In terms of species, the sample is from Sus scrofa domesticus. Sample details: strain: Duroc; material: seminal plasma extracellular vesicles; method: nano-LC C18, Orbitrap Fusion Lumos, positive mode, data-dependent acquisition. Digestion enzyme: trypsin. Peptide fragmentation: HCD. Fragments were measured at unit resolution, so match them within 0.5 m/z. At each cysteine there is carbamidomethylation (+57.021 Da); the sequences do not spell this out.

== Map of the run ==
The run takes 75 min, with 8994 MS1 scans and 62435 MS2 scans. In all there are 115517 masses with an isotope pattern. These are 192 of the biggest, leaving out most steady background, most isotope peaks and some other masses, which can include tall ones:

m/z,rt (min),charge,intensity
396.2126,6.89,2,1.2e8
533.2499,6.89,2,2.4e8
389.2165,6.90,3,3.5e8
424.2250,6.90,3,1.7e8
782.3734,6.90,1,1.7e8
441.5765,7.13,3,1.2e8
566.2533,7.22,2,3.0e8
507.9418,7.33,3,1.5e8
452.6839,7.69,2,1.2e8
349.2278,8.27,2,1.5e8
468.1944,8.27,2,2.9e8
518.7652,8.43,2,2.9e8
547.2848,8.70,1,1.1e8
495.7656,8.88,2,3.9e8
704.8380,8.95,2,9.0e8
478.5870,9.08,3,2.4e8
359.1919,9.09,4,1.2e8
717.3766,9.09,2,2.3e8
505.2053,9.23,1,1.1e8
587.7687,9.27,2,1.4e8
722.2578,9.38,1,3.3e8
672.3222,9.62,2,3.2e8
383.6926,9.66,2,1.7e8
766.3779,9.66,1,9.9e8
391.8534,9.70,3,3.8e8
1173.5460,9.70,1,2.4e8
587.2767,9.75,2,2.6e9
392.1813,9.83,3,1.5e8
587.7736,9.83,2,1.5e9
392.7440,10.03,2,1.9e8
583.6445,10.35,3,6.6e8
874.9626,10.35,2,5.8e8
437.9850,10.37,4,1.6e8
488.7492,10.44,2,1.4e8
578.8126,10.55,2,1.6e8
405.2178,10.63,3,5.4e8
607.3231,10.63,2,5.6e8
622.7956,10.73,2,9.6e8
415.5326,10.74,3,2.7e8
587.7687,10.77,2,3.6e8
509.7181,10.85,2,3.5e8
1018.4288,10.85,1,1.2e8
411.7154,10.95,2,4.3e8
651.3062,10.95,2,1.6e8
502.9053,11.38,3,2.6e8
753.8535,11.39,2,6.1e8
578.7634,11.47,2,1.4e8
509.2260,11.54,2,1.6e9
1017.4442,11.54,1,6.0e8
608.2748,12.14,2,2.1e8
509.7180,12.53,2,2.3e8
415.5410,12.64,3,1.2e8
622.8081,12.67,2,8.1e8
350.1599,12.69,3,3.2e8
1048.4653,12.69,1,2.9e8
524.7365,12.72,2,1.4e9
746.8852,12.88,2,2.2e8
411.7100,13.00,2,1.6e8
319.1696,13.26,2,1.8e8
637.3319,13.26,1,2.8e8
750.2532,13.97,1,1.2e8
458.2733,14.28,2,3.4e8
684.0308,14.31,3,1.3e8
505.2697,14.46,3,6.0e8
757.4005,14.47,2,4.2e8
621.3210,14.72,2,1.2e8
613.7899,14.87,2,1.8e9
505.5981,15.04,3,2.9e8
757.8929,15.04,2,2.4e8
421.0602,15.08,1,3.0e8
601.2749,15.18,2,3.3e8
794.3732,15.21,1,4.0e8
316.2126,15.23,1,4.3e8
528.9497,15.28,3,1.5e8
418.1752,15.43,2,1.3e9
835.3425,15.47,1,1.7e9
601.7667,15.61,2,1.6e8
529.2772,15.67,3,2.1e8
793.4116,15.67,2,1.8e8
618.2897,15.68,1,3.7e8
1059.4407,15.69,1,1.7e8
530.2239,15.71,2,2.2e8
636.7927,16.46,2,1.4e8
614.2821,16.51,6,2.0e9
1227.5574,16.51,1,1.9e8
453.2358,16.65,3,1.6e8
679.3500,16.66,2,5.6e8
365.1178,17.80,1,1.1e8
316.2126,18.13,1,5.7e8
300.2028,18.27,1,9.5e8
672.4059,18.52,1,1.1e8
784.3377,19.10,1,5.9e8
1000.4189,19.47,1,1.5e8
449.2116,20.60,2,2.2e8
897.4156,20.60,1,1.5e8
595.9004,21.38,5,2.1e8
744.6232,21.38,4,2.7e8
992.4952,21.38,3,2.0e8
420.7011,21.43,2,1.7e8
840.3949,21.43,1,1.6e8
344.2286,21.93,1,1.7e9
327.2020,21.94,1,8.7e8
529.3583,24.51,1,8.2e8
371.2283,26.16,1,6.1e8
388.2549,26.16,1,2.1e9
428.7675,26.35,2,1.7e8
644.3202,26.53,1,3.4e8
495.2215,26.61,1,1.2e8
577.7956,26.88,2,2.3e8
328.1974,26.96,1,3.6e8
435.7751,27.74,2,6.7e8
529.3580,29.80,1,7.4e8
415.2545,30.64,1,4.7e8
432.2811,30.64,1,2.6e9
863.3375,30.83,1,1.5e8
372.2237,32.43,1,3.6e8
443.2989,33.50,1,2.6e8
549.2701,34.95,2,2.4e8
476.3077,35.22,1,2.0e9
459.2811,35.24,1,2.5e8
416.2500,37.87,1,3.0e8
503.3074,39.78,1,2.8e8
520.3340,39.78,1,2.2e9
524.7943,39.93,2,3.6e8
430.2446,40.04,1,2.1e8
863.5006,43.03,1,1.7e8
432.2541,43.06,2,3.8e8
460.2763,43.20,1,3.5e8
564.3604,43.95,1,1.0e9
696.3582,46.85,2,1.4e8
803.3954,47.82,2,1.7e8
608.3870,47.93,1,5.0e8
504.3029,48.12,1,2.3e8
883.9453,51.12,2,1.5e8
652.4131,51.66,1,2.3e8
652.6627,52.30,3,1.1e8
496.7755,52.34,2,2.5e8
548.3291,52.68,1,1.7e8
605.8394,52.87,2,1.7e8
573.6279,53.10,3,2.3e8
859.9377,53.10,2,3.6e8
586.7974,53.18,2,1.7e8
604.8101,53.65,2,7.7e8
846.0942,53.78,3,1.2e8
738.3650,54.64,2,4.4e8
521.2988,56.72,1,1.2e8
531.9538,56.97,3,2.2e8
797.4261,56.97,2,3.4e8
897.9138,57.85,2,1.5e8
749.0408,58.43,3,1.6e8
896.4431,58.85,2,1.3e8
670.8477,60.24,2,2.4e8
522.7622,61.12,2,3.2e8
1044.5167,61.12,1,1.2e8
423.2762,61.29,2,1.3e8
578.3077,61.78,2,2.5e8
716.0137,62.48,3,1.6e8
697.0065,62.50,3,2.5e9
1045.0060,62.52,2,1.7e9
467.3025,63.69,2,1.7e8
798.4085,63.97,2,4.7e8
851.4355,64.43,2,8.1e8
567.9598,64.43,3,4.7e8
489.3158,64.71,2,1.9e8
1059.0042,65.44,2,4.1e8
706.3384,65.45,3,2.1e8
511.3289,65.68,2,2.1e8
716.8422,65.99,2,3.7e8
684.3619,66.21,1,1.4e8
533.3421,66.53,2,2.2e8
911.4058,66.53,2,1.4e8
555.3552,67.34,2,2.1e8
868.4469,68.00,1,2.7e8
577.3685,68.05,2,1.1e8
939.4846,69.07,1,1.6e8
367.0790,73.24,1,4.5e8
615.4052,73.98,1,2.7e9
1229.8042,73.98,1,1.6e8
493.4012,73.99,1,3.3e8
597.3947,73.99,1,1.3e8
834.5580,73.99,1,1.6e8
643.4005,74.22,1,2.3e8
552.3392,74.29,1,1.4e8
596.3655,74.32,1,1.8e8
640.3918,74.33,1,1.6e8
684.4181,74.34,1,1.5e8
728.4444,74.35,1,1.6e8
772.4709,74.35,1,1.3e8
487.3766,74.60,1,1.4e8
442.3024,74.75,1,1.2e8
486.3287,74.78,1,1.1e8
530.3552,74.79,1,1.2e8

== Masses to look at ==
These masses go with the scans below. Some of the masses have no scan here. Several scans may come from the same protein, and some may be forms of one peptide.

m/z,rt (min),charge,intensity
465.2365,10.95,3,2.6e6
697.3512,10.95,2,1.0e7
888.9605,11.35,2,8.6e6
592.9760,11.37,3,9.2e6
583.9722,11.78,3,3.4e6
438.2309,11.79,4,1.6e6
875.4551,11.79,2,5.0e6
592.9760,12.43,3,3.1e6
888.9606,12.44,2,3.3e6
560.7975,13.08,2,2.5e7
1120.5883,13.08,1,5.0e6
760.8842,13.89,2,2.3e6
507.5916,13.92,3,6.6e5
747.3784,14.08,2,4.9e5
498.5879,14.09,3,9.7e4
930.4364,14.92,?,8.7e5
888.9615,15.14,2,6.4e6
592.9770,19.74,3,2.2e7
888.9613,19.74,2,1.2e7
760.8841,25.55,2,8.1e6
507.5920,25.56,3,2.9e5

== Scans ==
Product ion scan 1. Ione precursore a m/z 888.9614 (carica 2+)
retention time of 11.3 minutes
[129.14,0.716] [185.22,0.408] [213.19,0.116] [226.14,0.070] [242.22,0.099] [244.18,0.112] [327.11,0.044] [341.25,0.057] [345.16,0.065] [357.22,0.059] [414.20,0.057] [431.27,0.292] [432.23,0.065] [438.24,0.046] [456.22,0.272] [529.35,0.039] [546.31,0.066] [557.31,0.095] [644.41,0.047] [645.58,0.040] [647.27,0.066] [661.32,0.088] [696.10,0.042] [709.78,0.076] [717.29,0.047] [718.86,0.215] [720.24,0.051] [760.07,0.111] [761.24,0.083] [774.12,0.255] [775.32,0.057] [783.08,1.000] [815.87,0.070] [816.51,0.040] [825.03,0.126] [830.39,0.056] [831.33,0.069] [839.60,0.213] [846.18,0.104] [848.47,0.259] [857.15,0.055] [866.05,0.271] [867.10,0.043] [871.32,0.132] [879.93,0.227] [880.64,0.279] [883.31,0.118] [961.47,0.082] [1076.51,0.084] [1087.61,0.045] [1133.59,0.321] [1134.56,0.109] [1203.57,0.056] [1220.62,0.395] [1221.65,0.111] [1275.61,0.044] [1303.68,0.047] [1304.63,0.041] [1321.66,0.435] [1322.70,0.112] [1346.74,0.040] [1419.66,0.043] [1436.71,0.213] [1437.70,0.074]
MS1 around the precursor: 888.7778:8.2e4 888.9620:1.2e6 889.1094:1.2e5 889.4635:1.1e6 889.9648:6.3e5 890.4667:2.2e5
Peak identities: 431.27 -> y3 +RQK; 546.31 -> y4 +D; 647.27 -> y5 +T; 848.47 -> y7 +SN; 961.47 -> y8 +I; 1076.51 -> y9 +S(fo); 1133.59 -> y10 +G; 1220.62 -> y11 +S; 1321.66 -> y12 +T; 661.32 -> y12++; 1436.71 -> y13 +D; 718.86 -> y13++; 783.08 -> y14++ +K; 839.60 -> y15++ +I; 213.19 -> b2 +VI; 341.25 -> b3 +K; 456.22 -> b4 +D; 557.31 -> b5 +T; 644.41 -> b6 +S; 816.51 -> b8 +GS(fo); 1346.74 -> b13; 129.14 -> y1-H2O; 414.20 -> y3-NH3; 831.33 -> y7-NH3; 1303.68 -> y12-H2O; 1419.66 -> y13-NH3; 774.12 -> y14-H2O++; 438.24 -> b4-H2O; 185.22 -> a2; 879.93 -> precursor-H2O++; 432.23 -> y3 13C; 1134.56 -> y10 13C; 1221.65 -> y11 13C; 1322.70 -> y12 13C; 1437.70 -> y13 13C
Candidate: VIKDTSGS(fo)ISNTDRQK 0.90
Protein: Major seminal plasma glycoprotein PSP-II (P35496)

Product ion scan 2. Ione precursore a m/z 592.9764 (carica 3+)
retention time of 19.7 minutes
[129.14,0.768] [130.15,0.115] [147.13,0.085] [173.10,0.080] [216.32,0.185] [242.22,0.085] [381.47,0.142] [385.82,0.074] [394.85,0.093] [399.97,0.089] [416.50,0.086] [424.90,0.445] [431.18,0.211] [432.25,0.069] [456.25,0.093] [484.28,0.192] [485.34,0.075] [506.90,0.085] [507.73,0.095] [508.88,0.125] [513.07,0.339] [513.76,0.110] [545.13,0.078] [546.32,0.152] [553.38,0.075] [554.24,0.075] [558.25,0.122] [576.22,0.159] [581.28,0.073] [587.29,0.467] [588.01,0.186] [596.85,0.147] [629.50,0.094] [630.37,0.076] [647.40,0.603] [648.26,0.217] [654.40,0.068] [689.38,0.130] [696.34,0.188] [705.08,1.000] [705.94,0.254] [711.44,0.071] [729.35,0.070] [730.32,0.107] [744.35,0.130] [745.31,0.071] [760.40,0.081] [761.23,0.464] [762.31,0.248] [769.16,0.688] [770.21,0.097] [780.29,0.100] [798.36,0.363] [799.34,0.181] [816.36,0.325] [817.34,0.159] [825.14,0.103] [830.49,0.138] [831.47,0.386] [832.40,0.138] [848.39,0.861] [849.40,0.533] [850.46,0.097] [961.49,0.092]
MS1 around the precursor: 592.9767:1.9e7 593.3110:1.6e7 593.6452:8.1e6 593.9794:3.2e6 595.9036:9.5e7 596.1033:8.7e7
The same neutral mass as scan 1, in a different charge state, but 8 min later. A modification may sit on another residue here, which would move the fragments between the two sites. The peaks in common include that scan's y3, y4, y7 and y8.
Peak identities: 147.13 -> y1 +K; 431.18 -> y3 +RQ; 216.32 -> y3++; 546.32 -> y4 +D; 761.23 -> y6 +NT; 848.39 -> y7 +S; 424.90 -> y7++; 961.49 -> y8 +I; 553.38 -> y10++ +GS; 596.85 -> y11++ +S; 705.08 -> y13++ +DT; 769.16 -> y14++ +K; 513.07 -> y14+++; 484.28 -> b4; 729.35 -> b7 +TSG; 508.88 -> b10++ +SIS; 129.14 -> y1-H2O; 744.35 -> y6-NH3; 654.40 -> b6-H2O; 711.44 -> b7-H2O; 456.25 -> b9-H2O++ or a4; 647.40 -> y5 or y12++; 816.36 -> b8 or b15++; 587.29 -> precursor-H2O+++; 432.25 -> y3 13C; 485.34 -> b4 13C; 745.31 -> y6-NH3 13C; 762.31 -> y6 13C; 849.40 -> y7 13C
Candidate: (fo)-VIKDTSGSISNTDRQK 0.80
Protein: Major seminal plasma glycoprotein PSP-II (P35496), if the peptide is right

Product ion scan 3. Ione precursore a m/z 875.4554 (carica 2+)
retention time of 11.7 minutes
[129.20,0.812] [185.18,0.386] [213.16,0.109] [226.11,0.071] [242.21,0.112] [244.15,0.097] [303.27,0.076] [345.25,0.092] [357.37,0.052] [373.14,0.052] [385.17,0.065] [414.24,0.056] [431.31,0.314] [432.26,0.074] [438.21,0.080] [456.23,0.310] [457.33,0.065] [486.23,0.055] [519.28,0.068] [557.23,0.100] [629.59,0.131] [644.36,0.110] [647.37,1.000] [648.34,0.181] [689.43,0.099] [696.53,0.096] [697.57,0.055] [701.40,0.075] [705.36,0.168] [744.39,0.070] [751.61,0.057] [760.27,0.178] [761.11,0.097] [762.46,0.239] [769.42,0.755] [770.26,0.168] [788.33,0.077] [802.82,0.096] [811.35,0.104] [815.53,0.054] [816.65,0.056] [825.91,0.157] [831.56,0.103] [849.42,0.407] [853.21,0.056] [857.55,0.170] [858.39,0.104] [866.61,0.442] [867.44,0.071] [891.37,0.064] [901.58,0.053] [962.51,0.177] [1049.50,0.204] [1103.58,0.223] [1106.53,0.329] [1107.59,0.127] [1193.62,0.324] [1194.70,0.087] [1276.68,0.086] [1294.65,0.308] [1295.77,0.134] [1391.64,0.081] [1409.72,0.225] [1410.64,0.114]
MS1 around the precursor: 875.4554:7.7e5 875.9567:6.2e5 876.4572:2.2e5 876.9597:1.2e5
Compared with scan 1, this peptide measures about 27.01 Da lighter. Shared peaks include that scan's b2, b4, b5, b6, y3 and y5. Moved by the same mass: that scan's y9 to 1049.50, y10 to 1106.53, y11 to 1193.62, y12 to 1294.65, y13 to 1409.72.
Peak identities: 431.31 -> y3 +RQK; 647.37 -> y5 +TD; 762.46 -> y6 +N(deam); 849.42 -> y7 +S; 962.51 -> y8 +I; 1049.50 -> y9 +S; 1106.53 -> y10 +G; 1193.62 -> y11 +S; 1294.65 -> y12 +T; 1409.72 -> y13 +D; 705.36 -> y13++; 769.42 -> y14++ +K; 825.91 -> y15++ +I; 213.16 -> b2 +VI; 456.23 -> b4 +KD; 557.23 -> b5 +T; 644.36 -> b6 +S; 701.40 -> b7 +G; 788.33 -> b8 +S; 901.58 -> b9 +I; 1103.58 -> b11 +SN(deam); 129.20 -> y1-H2O; 414.24 -> y3-NH3; 744.39 -> y6-H2O; 1276.68 -> y12-H2O; 1391.64 -> y13-H2O; 696.53 -> y13-H2O++; 438.21 -> b4-H2O; 185.18 -> a2; 866.61 -> precursor-H2O++; 432.26 -> y3 13C; 457.33 -> b4 13C; 648.34 -> y5 13C; 1107.59 -> y10 13C; 1194.70 -> y11 13C; 1295.77 -> y12 13C; 1410.64 -> y13 13C
Candidate: VIKDTSGSISN(deam)TDRQK 0.95
Protein: Major seminal plasma glycoprotein PSP-II (P35496)

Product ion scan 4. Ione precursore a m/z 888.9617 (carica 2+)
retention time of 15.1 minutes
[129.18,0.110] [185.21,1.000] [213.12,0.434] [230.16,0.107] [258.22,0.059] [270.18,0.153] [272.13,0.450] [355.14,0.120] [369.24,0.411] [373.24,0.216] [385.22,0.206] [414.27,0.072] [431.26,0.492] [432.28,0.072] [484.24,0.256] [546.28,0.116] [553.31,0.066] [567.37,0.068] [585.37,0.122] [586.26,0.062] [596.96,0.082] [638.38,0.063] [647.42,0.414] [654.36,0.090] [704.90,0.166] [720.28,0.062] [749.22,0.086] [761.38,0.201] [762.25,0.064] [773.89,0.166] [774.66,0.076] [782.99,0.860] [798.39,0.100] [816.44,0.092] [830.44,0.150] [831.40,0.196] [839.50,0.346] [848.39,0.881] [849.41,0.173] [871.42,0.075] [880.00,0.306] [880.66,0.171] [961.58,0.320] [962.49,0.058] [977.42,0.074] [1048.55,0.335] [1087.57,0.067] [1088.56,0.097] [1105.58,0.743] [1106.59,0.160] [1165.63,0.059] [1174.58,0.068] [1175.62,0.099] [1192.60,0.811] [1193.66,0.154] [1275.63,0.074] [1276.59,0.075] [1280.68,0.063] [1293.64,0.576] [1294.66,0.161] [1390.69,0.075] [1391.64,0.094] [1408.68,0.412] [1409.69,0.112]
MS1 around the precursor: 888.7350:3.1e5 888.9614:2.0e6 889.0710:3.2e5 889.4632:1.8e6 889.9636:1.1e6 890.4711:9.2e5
Same precursor as scan 1, but 4 min later. A modification may sit on another residue here, which would move the fragments between the two sites. Recurring here: that scan's b2, b8, y3, y4, y7, y8, y14++ and y15++.
Peak identities: 431.26 -> y3 +RQK; 546.28 -> y4 +D; 761.38 -> y6 +NT; 848.39 -> y7 +S; 961.58 -> y8 +I; 1048.55 -> y9 +S; 1105.58 -> y10 +G; 553.31 -> y10++; 1192.60 -> y11 +S; 596.96 -> y11++; 1293.64 -> y12 +T; 1408.68 -> y13 +D; 704.90 -> y13++; 782.99 -> y14++ +K(fo); 839.50 -> y15++ +I; 213.12 -> b2 +VI; 369.24 -> b3 +K(fo); 484.24 -> b4 +D; 585.37 -> b5 +T; 816.44 -> b8 +SGS; 129.18 -> y1-H2O; 258.22 -> y2-NH3; 414.27 -> y3-NH3; 831.40 -> y7-NH3; 1087.57 -> y10-H2O; 1088.56 -> y10-NH3; 1174.58 -> y11-H2O; 1175.62 -> y11-NH3; 1275.63 -> y12-H2O; 1276.59 -> y12-NH3; 638.38 -> y12-H2O++; 1390.69 -> y13-H2O; 1391.64 -> y13-NH3; 773.89 -> y14-H2O++; 567.37 -> b5-H2O; 654.36 -> b6-H2O; 798.39 -> b8-H2O; 185.21 -> a2; 647.42 -> y5 or y12++; 830.44 -> y7-H2O or y15-H2O++; 880.00 -> precursor-H2O++; 432.28 -> y3 13C; 586.26 -> b5 13C; 762.25 -> y6 13C; 849.41 -> y7 13C; 962.49 -> y8 13C; 1106.59 -> y10 13C; 1193.66 -> y11 13C; 1294.66 -> y12 13C; 1409.69 -> y13 13C
Candidate: VIK(fo)DTSGSISNTDRQK 0.90
Protein: Major seminal plasma glycoprotein PSP-II (P35496)

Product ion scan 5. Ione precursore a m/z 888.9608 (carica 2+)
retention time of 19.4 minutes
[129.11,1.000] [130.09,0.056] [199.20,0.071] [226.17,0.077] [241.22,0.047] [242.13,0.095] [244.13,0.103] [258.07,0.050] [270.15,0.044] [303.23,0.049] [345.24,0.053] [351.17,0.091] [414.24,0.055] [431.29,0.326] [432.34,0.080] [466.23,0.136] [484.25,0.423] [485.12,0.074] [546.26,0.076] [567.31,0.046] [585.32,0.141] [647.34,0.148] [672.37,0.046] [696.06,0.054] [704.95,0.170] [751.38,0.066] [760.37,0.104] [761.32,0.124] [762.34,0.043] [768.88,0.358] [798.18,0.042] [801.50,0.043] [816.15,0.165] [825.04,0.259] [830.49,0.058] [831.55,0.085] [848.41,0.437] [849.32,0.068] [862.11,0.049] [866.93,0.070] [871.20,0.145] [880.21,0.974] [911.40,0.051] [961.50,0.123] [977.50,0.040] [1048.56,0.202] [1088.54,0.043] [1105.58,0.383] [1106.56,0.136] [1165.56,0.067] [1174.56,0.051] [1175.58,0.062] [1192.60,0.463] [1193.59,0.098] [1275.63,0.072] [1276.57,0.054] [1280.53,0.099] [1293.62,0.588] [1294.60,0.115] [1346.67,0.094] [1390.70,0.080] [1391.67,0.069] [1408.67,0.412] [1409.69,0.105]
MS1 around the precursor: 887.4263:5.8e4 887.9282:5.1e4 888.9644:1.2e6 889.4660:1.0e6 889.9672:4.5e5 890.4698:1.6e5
The same precursor as scan 1, but 8 min later. A modification may sit on another residue here, which would move the fragments between the two sites. Shared peaks include scan 1's b13, y3, y4, y5, y7 and y8.
Peak identities: 431.29 -> y3 +RQK; 546.26 -> y4 +D; 647.34 -> y5 +T; 761.32 -> y6 +N; 848.41 -> y7 +S; 961.50 -> y8 +I; 1048.56 -> y9 +S; 1105.58 -> y10 +G; 1192.60 -> y11 +S; 1293.62 -> y12 +T; 1408.67 -> y13 +D; 704.95 -> y13++; 768.88 -> y14++ +K; 241.22 -> b2 +(fo)-VI; 484.25 -> b4 +KD; 585.32 -> b5 +T; 672.37 -> b6 +S; 1346.67 -> b13; 129.11 -> y1-H2O; 258.07 -> y2-NH3; 414.24 -> y3-NH3; 830.49 -> y7-H2O; 1088.54 -> y10-NH3; 1174.56 -> y11-H2O; 1175.58 -> y11-NH3; 1275.63 -> y12-H2O; 1390.70 -> y13-H2O; 351.17 -> b3-H2O; 466.23 -> b4-H2O; 567.31 -> b5-H2O; 911.40 -> b9-H2O; 880.21 -> precursor-H2O++; 432.34 -> y3 13C; 485.12 -> b4 13C; 762.34 -> y6 13C; 849.32 -> y7 13C; 1106.56 -> y10 13C; 1193.59 -> y11 13C; 1294.60 -> y12 13C; 1409.69 -> y13 13C
Candidate: (fo)-VIKDTSGSISNTDRQK 0.90
Protein: Major seminal plasma glycoprotein PSP-II (P35496)

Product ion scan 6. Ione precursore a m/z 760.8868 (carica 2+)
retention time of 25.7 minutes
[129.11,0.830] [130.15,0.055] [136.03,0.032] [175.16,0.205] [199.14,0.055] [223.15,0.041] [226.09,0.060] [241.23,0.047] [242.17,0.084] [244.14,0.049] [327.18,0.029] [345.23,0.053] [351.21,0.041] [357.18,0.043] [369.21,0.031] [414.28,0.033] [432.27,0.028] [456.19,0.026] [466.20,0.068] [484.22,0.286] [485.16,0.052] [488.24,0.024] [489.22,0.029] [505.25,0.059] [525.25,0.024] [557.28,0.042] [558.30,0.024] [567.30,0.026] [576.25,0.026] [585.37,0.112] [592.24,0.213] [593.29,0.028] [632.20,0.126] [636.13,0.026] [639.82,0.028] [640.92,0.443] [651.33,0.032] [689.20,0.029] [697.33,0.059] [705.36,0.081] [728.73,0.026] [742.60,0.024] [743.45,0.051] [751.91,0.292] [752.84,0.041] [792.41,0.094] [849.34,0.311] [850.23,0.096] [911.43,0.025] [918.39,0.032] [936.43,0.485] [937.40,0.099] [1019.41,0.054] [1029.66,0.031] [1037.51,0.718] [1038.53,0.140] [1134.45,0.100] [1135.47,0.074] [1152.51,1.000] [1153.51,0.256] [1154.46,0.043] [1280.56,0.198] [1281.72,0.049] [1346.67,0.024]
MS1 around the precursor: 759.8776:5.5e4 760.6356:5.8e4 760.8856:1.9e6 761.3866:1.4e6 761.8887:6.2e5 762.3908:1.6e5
Relative to scan 5, this peptide measures about 256.15 Da lighter. Recurring here: scan 5's b2, b4, b5 and b13. Shifted by that mass: scan 5's y3 to 175.16 (y1 here), y6 to 505.25 (y4 here), y7 to 592.24 (y5 here), y8 to 705.36 (y6 here), y9 to 792.41 (y7 here).
Peak identities: 175.16 -> y1 +R; 505.25 -> y4 +NTD; 592.24 -> y5 +S; 705.36 -> y6 +I; 792.41 -> y7 +S; 849.34 -> y8 +G; 936.43 -> y9 +S; 1037.51 -> y10 +T; 1152.51 -> y11 +D; 1280.56 -> y12 +K; 640.92 -> y12++; 697.33 -> y13++ +I; 241.23 -> b2 +(fo)-VI; 369.21 -> b3 +K; 484.22 -> b4 +D; 585.37 -> b5 +T; 1346.67 -> b13; 488.24 -> y4-NH3; 918.39 -> y9-H2O; 1019.41 -> y10-H2O; 1134.45 -> y11-H2O; 223.15 -> b2-H2O; 351.21 -> b3-H2O; 466.20 -> b4-H2O; 567.30 -> b5-H2O; 911.43 -> b9-H2O; 456.19 -> a4; 751.91 -> precursor-H2O++; 485.16 -> b4 13C; 593.29 -> y5 13C; 850.23 -> y8 13C; 937.40 -> y9 13C; 1038.53 -> y10 13C; 1153.51 -> y11 13C; 1281.72 -> y12 13C
Candidate: (fo)-VIKDTSGSISNTDR 0.85
Protein: Major seminal plasma glycoprotein PSP-II (P35496)

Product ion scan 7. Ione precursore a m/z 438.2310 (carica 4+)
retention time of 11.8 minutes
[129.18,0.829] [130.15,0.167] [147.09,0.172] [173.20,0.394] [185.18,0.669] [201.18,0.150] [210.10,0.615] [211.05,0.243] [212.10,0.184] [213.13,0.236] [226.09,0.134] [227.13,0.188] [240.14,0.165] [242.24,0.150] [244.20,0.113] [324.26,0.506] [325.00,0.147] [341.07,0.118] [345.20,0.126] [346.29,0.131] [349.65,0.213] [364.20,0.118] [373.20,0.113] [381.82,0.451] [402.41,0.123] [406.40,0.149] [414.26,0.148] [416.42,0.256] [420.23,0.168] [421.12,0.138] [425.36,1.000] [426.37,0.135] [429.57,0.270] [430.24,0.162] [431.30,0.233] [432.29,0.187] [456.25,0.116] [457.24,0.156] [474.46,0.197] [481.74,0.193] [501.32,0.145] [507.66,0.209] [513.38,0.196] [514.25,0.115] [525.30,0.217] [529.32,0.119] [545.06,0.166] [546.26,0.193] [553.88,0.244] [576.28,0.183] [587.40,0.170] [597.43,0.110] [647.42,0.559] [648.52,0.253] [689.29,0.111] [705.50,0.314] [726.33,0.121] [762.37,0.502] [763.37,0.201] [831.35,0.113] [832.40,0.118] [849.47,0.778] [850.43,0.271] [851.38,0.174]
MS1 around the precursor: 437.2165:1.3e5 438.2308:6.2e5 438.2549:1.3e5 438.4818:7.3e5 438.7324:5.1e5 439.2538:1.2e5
The same neutral mass as scan 3, at another charge and at about the same time. Recurring here: scan 3's b2, b4, y3, y5, y6, y7 and y13++.
Peak identities: 147.09 -> y1 +K; 431.30 -> y3 +RQ; 546.26 -> y4 +D; 647.42 -> y5 +T; 762.37 -> y6 +N(deam); 381.82 -> y6++; 849.47 -> y7 +S; 425.36 -> y7++; 481.74 -> y8++ +I; 525.30 -> y9++ +S; 553.88 -> y10++ +G; 597.43 -> y11++ +S; 705.50 -> y13++ +DT; 213.13 -> b2 +VI; 456.25 -> b4 +KD; 129.18 -> y1-H2O; 414.26 -> y3-NH3; 832.40 -> y7-NH3; 185.18 -> a2; 324.26 -> b3-NH3 or y5++; 529.32 -> y4-NH3 or a5; 648.52 -> y5 13C; 763.37 -> y6 13C; 850.43 -> y7 13C
Candidate: VIKDTSGSISN(deam)TDRQK 0.95
Protein: Major seminal plasma glycoprotein PSP-II (P35496)

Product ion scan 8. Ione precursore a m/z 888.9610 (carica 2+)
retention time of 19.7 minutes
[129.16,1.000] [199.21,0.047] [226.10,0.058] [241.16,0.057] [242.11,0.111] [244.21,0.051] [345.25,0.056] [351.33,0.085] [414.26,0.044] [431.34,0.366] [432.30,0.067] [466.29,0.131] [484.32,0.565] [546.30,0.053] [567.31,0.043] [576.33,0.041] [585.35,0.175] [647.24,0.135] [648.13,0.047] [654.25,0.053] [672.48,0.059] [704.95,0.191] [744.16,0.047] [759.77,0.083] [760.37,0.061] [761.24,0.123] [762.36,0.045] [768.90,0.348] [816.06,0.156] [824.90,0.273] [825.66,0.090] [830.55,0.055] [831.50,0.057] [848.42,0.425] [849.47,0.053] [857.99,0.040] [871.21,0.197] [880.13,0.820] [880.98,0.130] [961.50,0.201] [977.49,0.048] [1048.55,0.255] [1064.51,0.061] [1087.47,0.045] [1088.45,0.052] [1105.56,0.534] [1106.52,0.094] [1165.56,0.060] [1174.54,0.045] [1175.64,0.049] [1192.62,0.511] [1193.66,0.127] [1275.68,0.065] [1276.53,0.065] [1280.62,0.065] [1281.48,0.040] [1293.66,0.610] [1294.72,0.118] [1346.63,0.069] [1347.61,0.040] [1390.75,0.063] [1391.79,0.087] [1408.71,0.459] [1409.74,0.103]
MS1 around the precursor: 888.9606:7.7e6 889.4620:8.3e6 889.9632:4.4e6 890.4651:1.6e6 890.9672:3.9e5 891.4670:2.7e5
Same precursor as scan 5 and at about the same time. Recurring here: scan 5's y8, y9, y10, y11, y12, y13, y13++ and y14++.
Peak identities: 431.34 -> y3 +RQK; 546.30 -> y4 +D; 761.24 -> y6 +NT; 848.42 -> y7 +S; 961.50 -> y8 +I; 1048.55 -> y9 +S; 1105.56 -> y10 +G; 1192.62 -> y11 +S; 1293.66 -> y12 +T; 1408.71 -> y13 +D; 704.95 -> y13++; 768.90 -> y14++ +K; 241.16 -> b2 +(fo)-VI; 484.32 -> b4 +KD; 585.35 -> b5 +T; 672.48 -> b6 +S; 1346.63 -> b13; 816.06 -> b15++ +RQ; 129.16 -> y1-H2O; 414.26 -> y3-NH3; 830.55 -> y7-H2O; 831.50 -> y7-NH3; 1087.47 -> y10-H2O; 1088.45 -> y10-NH3; 1174.54 -> y11-H2O; 1175.64 -> y11-NH3; 1275.68 -> y12-H2O; 1390.75 -> y13-H2O; 351.33 -> b3-H2O; 466.29 -> b4-H2O; 567.31 -> b5-H2O; 654.25 -> b6-H2O; 647.24 -> y5 or y12++; 880.13 -> precursor-H2O++; 432.30 -> y3 13C; 762.36 -> y6 13C; 849.47 -> y7 13C; 1106.52 -> y10 13C; 1193.66 -> y11 13C; 1294.72 -> y12 13C; 1347.61 -> b13 13C; 1409.74 -> y13 13C
Candidate: (fo)-VIKDTSGSISNTDRQK 0.90
Protein: Major seminal plasma glycoprotein PSP-II (P35496)

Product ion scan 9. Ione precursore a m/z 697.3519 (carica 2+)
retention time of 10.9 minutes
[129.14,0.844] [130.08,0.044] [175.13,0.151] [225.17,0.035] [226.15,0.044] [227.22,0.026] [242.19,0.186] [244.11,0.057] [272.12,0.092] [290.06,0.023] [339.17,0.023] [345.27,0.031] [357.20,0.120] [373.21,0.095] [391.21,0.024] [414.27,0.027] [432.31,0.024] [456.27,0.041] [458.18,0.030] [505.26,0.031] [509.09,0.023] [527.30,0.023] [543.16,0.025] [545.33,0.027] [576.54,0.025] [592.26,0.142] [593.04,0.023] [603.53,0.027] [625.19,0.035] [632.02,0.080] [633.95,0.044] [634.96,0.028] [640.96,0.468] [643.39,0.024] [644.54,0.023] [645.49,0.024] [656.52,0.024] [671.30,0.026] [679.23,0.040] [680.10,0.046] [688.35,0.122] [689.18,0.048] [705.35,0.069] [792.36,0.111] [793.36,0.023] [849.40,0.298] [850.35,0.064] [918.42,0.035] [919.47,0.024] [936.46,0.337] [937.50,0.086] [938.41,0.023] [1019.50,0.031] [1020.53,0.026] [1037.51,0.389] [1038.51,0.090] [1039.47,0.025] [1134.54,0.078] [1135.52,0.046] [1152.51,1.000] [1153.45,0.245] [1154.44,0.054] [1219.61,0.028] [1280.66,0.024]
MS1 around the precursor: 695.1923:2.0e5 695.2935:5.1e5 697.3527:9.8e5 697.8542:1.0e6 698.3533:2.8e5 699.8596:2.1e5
Relative to scan 6, this peptide measures about 127.07 Da lighter. Recurring here: scan 6's y6, y7, y8, y9, y10, y11, y12 and y12++. Moved by the same mass: that scan's b3 to 242.19 (b2 here), b4 to 357.20 (b3 here), b5 to 458.18 (b4 here), b13 to 1219.61 (b12 here).
Peak identities: 175.13 -> y1 +R; 290.06 -> y2 +D; 391.21 -> y3 +T; 505.26 -> y4 +N; 592.26 -> y5 +S; 705.35 -> y6 +I; 792.36 -> y7 +S; 849.40 -> y8 +G; 936.46 -> y9 +S; 1037.51 -> y10 +T; 1152.51 -> y11 +D; 1280.66 -> y12 +K; 640.96 -> y12++; 242.19 -> b2 +IK; 357.20 -> b3 +D; 458.18 -> b4 +T; 545.33 -> b5 +S; 1219.61 -> b12; 272.12 -> y2-H2O; 373.21 -> y3-H2O; 918.42 -> y9-H2O; 1019.50 -> y10-H2O; 1134.54 -> y11-H2O; 225.17 -> b2-NH3; 339.17 -> b3-H2O; 527.30 -> b5-H2O; 671.30 -> b7-H2O; 793.36 -> y7 13C; 850.35 -> y8 13C; 937.50 -> y9 13C; 1038.51 -> y10 13C; 1153.45 -> y11 13C
Candidate: IKDTSGSISNTDR 0.99
Protein: Major seminal plasma glycoprotein PSP-II (P35496)

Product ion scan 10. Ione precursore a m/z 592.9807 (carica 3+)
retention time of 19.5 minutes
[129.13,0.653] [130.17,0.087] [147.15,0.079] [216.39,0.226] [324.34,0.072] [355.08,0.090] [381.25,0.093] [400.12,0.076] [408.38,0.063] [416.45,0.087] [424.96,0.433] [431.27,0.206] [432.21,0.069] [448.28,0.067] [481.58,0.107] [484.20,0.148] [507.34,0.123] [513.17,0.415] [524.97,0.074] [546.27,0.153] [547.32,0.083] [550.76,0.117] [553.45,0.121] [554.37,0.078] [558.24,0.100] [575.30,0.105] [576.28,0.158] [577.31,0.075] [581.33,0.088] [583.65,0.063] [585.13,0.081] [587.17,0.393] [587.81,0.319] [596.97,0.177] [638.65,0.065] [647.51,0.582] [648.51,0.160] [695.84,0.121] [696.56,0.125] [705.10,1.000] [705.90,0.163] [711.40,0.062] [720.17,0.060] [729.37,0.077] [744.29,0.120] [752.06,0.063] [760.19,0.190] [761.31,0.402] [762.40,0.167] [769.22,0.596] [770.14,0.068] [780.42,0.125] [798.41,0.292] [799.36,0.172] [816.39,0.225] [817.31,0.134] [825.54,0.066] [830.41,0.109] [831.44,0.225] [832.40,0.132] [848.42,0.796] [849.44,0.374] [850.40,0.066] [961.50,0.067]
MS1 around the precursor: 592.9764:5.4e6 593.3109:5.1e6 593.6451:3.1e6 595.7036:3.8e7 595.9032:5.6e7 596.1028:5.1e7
Same neutral mass as scan 4, in a different charge state, but 4 min later. A modification may sit on another residue here, which would move the fragments between the two sites. Recurring here: scan 4's y3, y4, y6, y7, y8, y10++, y11++ and y13++.
Peak identities: 147.15 -> y1 +K; 431.27 -> y3 +RQ; 546.27 -> y4 +D; 324.34 -> y5++ +T; 761.31 -> y6 +N; 381.25 -> y6++; 848.42 -> y7 +S; 424.96 -> y7++; 961.50 -> y8 +I; 481.58 -> y8++; 524.97 -> y9++ +S; 553.45 -> y10++ +G; 596.97 -> y11++ +S; 647.51 -> y12++ +T; 705.10 -> y13++ +D; 769.22 -> y14++ +K; 513.17 -> y14+++; 825.54 -> y15++ +I; 550.76 -> y15+++; 484.20 -> b4; 729.37 -> b7 +TSG; 816.39 -> b8 +S; 752.06 -> b14++; 129.13 -> y1-H2O; 830.41 -> y7-H2O; 695.84 -> y13-H2O++; 711.40 -> b7-H2O; 798.41 -> b8-H2O; 587.17 -> precursor-H2O+++; 432.21 -> y3 13C; 762.40 -> y6 13C; 799.36 -> b8-H2O 13C; 817.31 -> b8 13C; 849.44 -> y7 13C
Candidate: (fo)-VIKDTSGSISNTDRQK 0.80
Protein: Major seminal plasma glycoprotein PSP-II (P35496), if the peptide is right

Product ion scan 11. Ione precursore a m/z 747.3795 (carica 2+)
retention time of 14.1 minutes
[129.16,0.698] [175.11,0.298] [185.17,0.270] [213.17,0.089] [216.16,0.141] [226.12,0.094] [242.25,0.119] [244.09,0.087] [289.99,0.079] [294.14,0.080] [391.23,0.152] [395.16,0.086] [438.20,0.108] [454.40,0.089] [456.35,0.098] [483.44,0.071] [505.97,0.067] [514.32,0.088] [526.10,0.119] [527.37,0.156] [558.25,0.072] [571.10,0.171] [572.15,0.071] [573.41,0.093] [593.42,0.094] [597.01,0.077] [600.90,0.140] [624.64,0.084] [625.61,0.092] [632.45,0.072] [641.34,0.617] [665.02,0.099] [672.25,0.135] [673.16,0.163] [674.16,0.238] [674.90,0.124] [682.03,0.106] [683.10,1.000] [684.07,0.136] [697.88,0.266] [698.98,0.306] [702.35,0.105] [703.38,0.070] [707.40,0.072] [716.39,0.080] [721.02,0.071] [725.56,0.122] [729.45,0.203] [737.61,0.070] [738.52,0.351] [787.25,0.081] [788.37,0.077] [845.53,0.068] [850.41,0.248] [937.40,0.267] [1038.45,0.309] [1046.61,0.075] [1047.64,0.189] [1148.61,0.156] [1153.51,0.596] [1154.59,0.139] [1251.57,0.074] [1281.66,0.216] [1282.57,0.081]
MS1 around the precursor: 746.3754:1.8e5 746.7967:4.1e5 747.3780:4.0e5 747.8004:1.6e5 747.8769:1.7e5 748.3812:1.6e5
Compared with scan 7, this peptide measures about 256.15 Da lighter. Recurring here: scan 7's b2 and b4. Moved by the same mass: scan 7's y3 to 175.11 (y1 here), y5 to 391.23 (y3 here).
Peak identities: 175.11 -> y1 +R; 391.23 -> y3 +TD; 850.41 -> y8; 937.40 -> y9 +S; 1038.45 -> y10 +T; 1153.51 -> y11 +D; 1281.66 -> y12 +K; 641.34 -> y12++; 697.88 -> y13++ +I; 213.17 -> b2 +VI; 456.35 -> b4 +KD; 632.45 -> y12-H2O++; 438.20 -> b4-H2O; 185.17 -> a2; 738.52 -> precursor-H2O++; 1154.59 -> y11 13C; 1282.57 -> y12 13C
Candidate: VIKDTSGSISN(deam)TDR 0.98
Protein: Major seminal plasma glycoprotein PSP-II (P35496)

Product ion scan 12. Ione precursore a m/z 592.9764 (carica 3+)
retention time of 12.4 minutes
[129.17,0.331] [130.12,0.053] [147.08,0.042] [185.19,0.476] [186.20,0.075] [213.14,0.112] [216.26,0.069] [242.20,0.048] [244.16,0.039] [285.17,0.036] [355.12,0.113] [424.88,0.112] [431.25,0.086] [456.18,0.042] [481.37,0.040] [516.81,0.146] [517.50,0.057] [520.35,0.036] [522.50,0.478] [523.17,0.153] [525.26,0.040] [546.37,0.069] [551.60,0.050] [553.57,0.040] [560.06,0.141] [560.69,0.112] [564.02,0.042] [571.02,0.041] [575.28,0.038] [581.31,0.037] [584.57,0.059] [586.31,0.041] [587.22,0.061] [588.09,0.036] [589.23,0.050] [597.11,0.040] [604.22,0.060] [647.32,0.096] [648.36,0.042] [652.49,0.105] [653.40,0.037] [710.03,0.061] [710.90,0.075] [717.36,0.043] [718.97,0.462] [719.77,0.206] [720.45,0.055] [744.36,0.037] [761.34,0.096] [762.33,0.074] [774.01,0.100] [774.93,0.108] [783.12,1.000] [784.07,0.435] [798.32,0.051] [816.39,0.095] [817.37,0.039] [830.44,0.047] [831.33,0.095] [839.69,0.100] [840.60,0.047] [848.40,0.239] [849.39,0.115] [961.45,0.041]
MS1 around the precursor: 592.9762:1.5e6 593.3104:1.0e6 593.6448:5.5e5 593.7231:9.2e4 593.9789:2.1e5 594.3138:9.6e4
Peak identities: 147.08 -> y1 +K; 431.25 -> y3 +RQ; 546.37 -> y4 +D; 647.32 -> y5 +T; 761.34 -> y6 +N; 848.40 -> y7 +S; 424.88 -> y7++; 961.45 -> y8 +I; 481.37 -> y8++; 718.97 -> y13++; 783.12 -> y14++ +K; 522.50 -> y14+++; 839.69 -> y15++ +I; 560.06 -> y15+++; 213.14 -> b2 +VI; 816.39 -> b8; 129.17 -> y1-H2O; 744.36 -> y6-NH3; 831.33 -> y7-NH3; 652.49 -> y12-H2O++; 774.01 -> y14-H2O++; 185.19 -> a2; 648.36 -> y5 13C; 817.37 -> b8 13C; 849.39 -> y7 13C
Candidate: VIKDT(fo)SGSISNTDRQK 0.40 / VIKDTS(fo)GSISNTDRQK 0.35 / VIKDTSGS(fo)ISNTDRQK 0.10
Protein: Major seminal plasma glycoprotein PSP-II (P35496)

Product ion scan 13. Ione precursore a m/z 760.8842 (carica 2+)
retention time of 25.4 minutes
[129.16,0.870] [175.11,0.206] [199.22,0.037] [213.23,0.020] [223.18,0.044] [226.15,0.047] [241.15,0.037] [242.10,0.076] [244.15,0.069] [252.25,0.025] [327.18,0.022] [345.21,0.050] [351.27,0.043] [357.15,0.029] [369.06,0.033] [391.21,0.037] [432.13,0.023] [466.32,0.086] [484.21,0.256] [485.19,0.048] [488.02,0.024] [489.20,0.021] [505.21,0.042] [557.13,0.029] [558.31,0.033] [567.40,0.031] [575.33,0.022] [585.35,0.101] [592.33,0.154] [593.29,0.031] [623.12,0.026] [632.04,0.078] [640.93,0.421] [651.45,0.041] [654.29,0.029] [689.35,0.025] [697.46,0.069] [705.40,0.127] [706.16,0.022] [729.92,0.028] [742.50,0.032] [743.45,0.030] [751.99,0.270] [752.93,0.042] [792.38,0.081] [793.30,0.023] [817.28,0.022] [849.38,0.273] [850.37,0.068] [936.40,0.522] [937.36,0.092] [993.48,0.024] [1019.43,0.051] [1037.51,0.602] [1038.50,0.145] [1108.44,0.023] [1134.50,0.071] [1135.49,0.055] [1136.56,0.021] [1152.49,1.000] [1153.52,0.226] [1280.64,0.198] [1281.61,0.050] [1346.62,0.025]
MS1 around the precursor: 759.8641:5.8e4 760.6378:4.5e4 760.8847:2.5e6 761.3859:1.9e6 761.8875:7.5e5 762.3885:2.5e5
The same precursor as scan 6 and at about the same time. Shared peaks include scan 6's y7, y8, y9, y10, y11, y12, y12++ and y13++.
Peak identities: 175.11 -> y1 +R; 391.21 -> y3 +TD; 505.21 -> y4 +N; 592.33 -> y5 +S; 705.40 -> y6 +I; 792.38 -> y7 +S; 849.38 -> y8 +G; 936.40 -> y9 +S; 1037.51 -> y10 +T; 1152.49 -> y11 +D; 1280.64 -> y12 +K; 640.93 -> y12++; 697.46 -> y13++ +I; 241.15 -> b2 +(fo)-VI; 484.21 -> b4 +KD; 585.35 -> b5 +T; 1346.62 -> b13; 575.33 -> y5-NH3; 1019.43 -> y10-H2O; 1134.50 -> y11-H2O; 223.18 -> b2-H2O; 351.27 -> b3-H2O; 466.32 -> b4-H2O; 567.40 -> b5-H2O; 654.29 -> b6-H2O; 213.23 -> a2; 751.99 -> precursor-H2O++; 485.19 -> b4 13C; 593.29 -> y5 13C; 793.30 -> y7 13C; 850.37 -> y8 13C; 937.36 -> y9 13C; 1038.50 -> y10 13C; 1153.52 -> y11 13C; 1281.61 -> y12 13C
Candidate: (fo)-VIKDTSGSISNTDR 0.85
Protein: Major seminal plasma glycoprotein PSP-II (P35496)

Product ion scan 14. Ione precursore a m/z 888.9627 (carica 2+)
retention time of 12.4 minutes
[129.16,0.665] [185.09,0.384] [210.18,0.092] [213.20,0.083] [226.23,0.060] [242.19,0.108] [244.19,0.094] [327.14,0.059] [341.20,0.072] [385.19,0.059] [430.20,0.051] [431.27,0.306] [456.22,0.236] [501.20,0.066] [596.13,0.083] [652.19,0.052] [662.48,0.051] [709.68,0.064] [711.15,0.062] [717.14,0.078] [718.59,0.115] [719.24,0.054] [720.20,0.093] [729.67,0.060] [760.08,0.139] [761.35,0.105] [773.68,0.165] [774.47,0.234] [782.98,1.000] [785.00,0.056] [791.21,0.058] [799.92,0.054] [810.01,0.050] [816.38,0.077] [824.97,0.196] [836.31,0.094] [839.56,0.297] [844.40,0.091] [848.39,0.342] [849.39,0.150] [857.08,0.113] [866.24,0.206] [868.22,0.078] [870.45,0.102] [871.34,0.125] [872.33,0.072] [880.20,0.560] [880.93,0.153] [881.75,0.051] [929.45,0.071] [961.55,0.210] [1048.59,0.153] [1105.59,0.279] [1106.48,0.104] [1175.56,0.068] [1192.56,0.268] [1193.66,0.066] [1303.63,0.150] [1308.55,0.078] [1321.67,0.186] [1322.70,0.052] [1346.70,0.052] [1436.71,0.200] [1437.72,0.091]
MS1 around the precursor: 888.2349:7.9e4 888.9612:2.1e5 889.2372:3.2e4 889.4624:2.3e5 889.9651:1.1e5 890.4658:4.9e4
The same precursor as scan 4, but 3 min earlier. A modification may sit on another residue here, which would move the fragments between the two sites. Recurring here: that scan's y6, y7, y8, y9, y10, y11, y14++ and y15++.
Peak identities: 431.27 -> y3 +RQK; 761.35 -> y6 +NTD; 848.39 -> y7 +S; 961.55 -> y8 +I; 1048.59 -> y9 +S; 1105.59 -> y10 +G; 1192.56 -> y11 +S; 1321.67 -> y12 +T(fo); 1436.71 -> y13 +D; 782.98 -> y14++ +K; 839.56 -> y15++ +I; 213.20 -> b2 +VI; 341.20 -> b3 +K; 456.22 -> b4 +D; 816.38 -> b8; 929.45 -> b9 +I; 1346.70 -> b13; 129.16 -> y1-H2O; 1175.56 -> y11-NH3; 1303.63 -> y12-H2O; 185.09 -> a2; 880.20 -> precursor-H2O++; 880.93 -> precursor-NH3++; 849.39 -> y7 13C; 1106.48 -> y10 13C; 1193.66 -> y11 13C; 1322.70 -> y12 13C; 1437.72 -> y13 13C
Candidate: VIKDT(fo)SGSISNTDRQK 0.85
Protein: Major seminal plasma glycoprotein PSP-II (P35496)

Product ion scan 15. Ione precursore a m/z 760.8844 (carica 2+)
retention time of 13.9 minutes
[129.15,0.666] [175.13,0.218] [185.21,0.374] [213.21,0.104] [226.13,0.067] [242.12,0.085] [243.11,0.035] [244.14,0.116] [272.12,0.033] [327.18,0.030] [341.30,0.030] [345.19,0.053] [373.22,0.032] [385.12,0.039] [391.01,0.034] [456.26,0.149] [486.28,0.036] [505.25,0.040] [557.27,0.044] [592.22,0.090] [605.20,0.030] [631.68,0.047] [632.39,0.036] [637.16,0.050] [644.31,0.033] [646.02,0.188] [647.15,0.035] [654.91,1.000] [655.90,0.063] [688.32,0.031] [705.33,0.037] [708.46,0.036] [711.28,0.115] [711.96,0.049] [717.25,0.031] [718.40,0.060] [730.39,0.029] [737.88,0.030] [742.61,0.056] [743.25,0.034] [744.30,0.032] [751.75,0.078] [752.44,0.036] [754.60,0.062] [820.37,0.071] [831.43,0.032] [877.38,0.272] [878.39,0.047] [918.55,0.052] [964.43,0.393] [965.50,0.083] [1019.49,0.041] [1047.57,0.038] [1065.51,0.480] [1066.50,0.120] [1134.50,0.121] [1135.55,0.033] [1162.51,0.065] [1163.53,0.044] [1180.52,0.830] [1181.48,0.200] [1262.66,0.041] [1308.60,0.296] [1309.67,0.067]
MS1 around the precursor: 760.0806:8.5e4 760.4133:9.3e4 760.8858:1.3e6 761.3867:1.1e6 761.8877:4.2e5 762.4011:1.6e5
Same precursor as scan 13, but 11 min earlier. A modification may sit on another residue here, which would move the fragments between the two sites. Shared peaks include that scan's y1, y4, y5 and y6.
Peak identities: 175.13 -> y1 +R; 505.25 -> y4 +NTD; 592.22 -> y5 +S; 705.33 -> y6 +I; 820.37 -> y7 +S(fo); 877.38 -> y8 +G; 964.43 -> y9 +S; 1065.51 -> y10 +T; 1180.52 -> y11 +D; 1308.60 -> y12 +K; 654.91 -> y12++; 711.28 -> y13++ +I; 213.21 -> b2 +VI; 341.30 -> b3 +K; 456.26 -> b4 +D; 557.27 -> b5 +T; 644.31 -> b6 +S; 272.12 -> y2-H2O; 373.22 -> y3-H2O; 688.32 -> y6-NH3; 1047.57 -> y10-H2O; 1162.51 -> y11-H2O; 646.02 -> y12-H2O++; 185.21 -> a2; 878.39 -> y8 13C; 965.50 -> y9 13C; 1066.50 -> y10 13C; 1181.48 -> y11 13C; 1309.67 -> y12 13C
Candidate: VIKDTSGS(fo)ISNTDR 0.90
Protein: Major seminal plasma glycoprotein PSP-II (P35496)

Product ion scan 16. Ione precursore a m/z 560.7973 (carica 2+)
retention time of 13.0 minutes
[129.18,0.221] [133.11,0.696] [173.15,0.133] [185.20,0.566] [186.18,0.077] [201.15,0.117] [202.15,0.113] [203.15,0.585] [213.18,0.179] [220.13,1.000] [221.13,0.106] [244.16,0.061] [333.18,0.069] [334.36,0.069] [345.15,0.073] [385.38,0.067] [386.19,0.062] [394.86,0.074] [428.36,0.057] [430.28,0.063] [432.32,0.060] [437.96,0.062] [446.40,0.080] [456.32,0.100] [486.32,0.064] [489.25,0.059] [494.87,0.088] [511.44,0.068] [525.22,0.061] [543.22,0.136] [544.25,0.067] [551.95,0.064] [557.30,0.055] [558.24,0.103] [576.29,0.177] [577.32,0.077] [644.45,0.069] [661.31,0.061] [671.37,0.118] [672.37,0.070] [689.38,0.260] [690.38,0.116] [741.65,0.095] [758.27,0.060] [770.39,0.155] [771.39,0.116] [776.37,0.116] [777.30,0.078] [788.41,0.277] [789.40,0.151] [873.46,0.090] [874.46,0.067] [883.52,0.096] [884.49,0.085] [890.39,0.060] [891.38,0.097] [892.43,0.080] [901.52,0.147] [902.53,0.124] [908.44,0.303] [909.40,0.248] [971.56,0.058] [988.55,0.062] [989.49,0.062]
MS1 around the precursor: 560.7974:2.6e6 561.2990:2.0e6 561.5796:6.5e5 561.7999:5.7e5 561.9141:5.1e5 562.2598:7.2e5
Relative to scan 11, this peptide measures about 373.16 Da lighter. The peaks in common include scan 11's b2 and b4. Moved by the same mass, divided by the ion's charge: that scan's y12 to 908.44 (y9 here), y13++ to 511.44 (y10++ here).
Peak identities: 133.11 -> y1 +N; 220.13 -> y2 +S; 333.18 -> y3 +I; 908.44 -> y9; 511.44 -> y10++ +I; 213.18 -> b2 +VI; 456.32 -> b4 +KD; 557.30 -> b5 +T; 644.45 -> b6 +S; 788.41 -> b8 +GS; 901.52 -> b9 +I; 988.55 -> b10 +S; 494.87 -> b10++; 203.15 -> y2-NH3; 890.39 -> y9-H2O; 891.38 -> y9-NH3; 770.39 -> b8-H2O; 883.52 -> b9-H2O; 971.56 -> b10-NH3; 185.20 -> a2; 428.36 -> a4; 551.95 -> precursor-H2O++; 789.40 -> b8 13C
Candidate: VIKDTSGSISN 0.99
Protein: Major seminal plasma glycoprotein PSP-II (P35496)

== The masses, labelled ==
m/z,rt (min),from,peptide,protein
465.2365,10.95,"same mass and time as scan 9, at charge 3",IKDTSGSISNTDR,Major seminal plasma glycoprotein PSP-II (P35496)
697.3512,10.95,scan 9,IKDTSGSISNTDR,Major seminal plasma glycoprotein PSP-II (P35496)
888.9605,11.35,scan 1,VIKDTSGS(fo)ISNTDRQK,Major seminal plasma glycoprotein PSP-II (P35496)
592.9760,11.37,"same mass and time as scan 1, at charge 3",VIKDTSGS(fo)ISNTDRQK,Major seminal plasma glycoprotein PSP-II (P35496)
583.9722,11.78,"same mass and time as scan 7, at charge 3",VIKDTSGSISN(deam)TDRQK,Major seminal plasma glycoprotein PSP-II (P35496)
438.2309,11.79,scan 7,VIKDTSGSISN(deam)TDRQK,Major seminal plasma glycoprotein PSP-II (P35496)
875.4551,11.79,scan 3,VIKDTSGSISN(deam)TDRQK,Major seminal plasma glycoprotein PSP-II (P35496)
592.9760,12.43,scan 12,VIKDT(fo)SGSISNTDRQK (site uncertain),Major seminal plasma glycoprotein PSP-II (P35496)
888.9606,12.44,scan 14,VIKDT(fo)SGSISNTDRQK,Major seminal plasma glycoprotein PSP-II (P35496)
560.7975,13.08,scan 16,VIKDTSGSISN,Major seminal plasma glycoprotein PSP-II (P35496)
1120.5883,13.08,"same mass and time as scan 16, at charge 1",VIKDTSGSISN,Major seminal plasma glycoprotein PSP-II (P35496)
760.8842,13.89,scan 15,VIKDTSGS(fo)ISNTDR,Major seminal plasma glycoprotein PSP-II (P35496)
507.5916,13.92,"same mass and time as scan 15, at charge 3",VIKDTSGS(fo)ISNTDR,Major seminal plasma glycoprotein PSP-II (P35496)
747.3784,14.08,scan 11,VIKDTSGSISN(deam)TDR,Major seminal plasma glycoprotein PSP-II (P35496)
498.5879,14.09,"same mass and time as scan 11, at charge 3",VIKDTSGSISN(deam)TDR,Major seminal plasma glycoprotein PSP-II (P35496)
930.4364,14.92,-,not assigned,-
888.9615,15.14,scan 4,VIK(fo)DTSGSISNTDRQK,Major seminal plasma glycoprotein PSP-II (P35496)
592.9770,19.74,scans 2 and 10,(fo)-VIKDTSGSISNTDRQK (uncertain),"Major seminal plasma glycoprotein PSP-II (P35496), if the peptide is right"
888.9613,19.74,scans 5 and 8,(fo)-VIKDTSGSISNTDRQK,Major seminal plasma glycoprotein PSP-II (P35496)
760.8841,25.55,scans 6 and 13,(fo)-VIKDTSGSISNTDR,Major seminal plasma glycoprotein PSP-II (P35496)
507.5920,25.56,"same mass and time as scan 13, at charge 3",(fo)-VIKDTSGSISNTDR,Major seminal plasma glycoprotein PSP-II (P35496)

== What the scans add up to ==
- Scans 1, 3, 4, 5, 6, 7, 8, 9, 11, 12, 13, 14, 15 and 16: 4 peptides of Major seminal plasma glycoprotein PSP-II (P35496). These scans cover residues 33-48 of its 137 residues. Scans 2 and 10 may belong here too.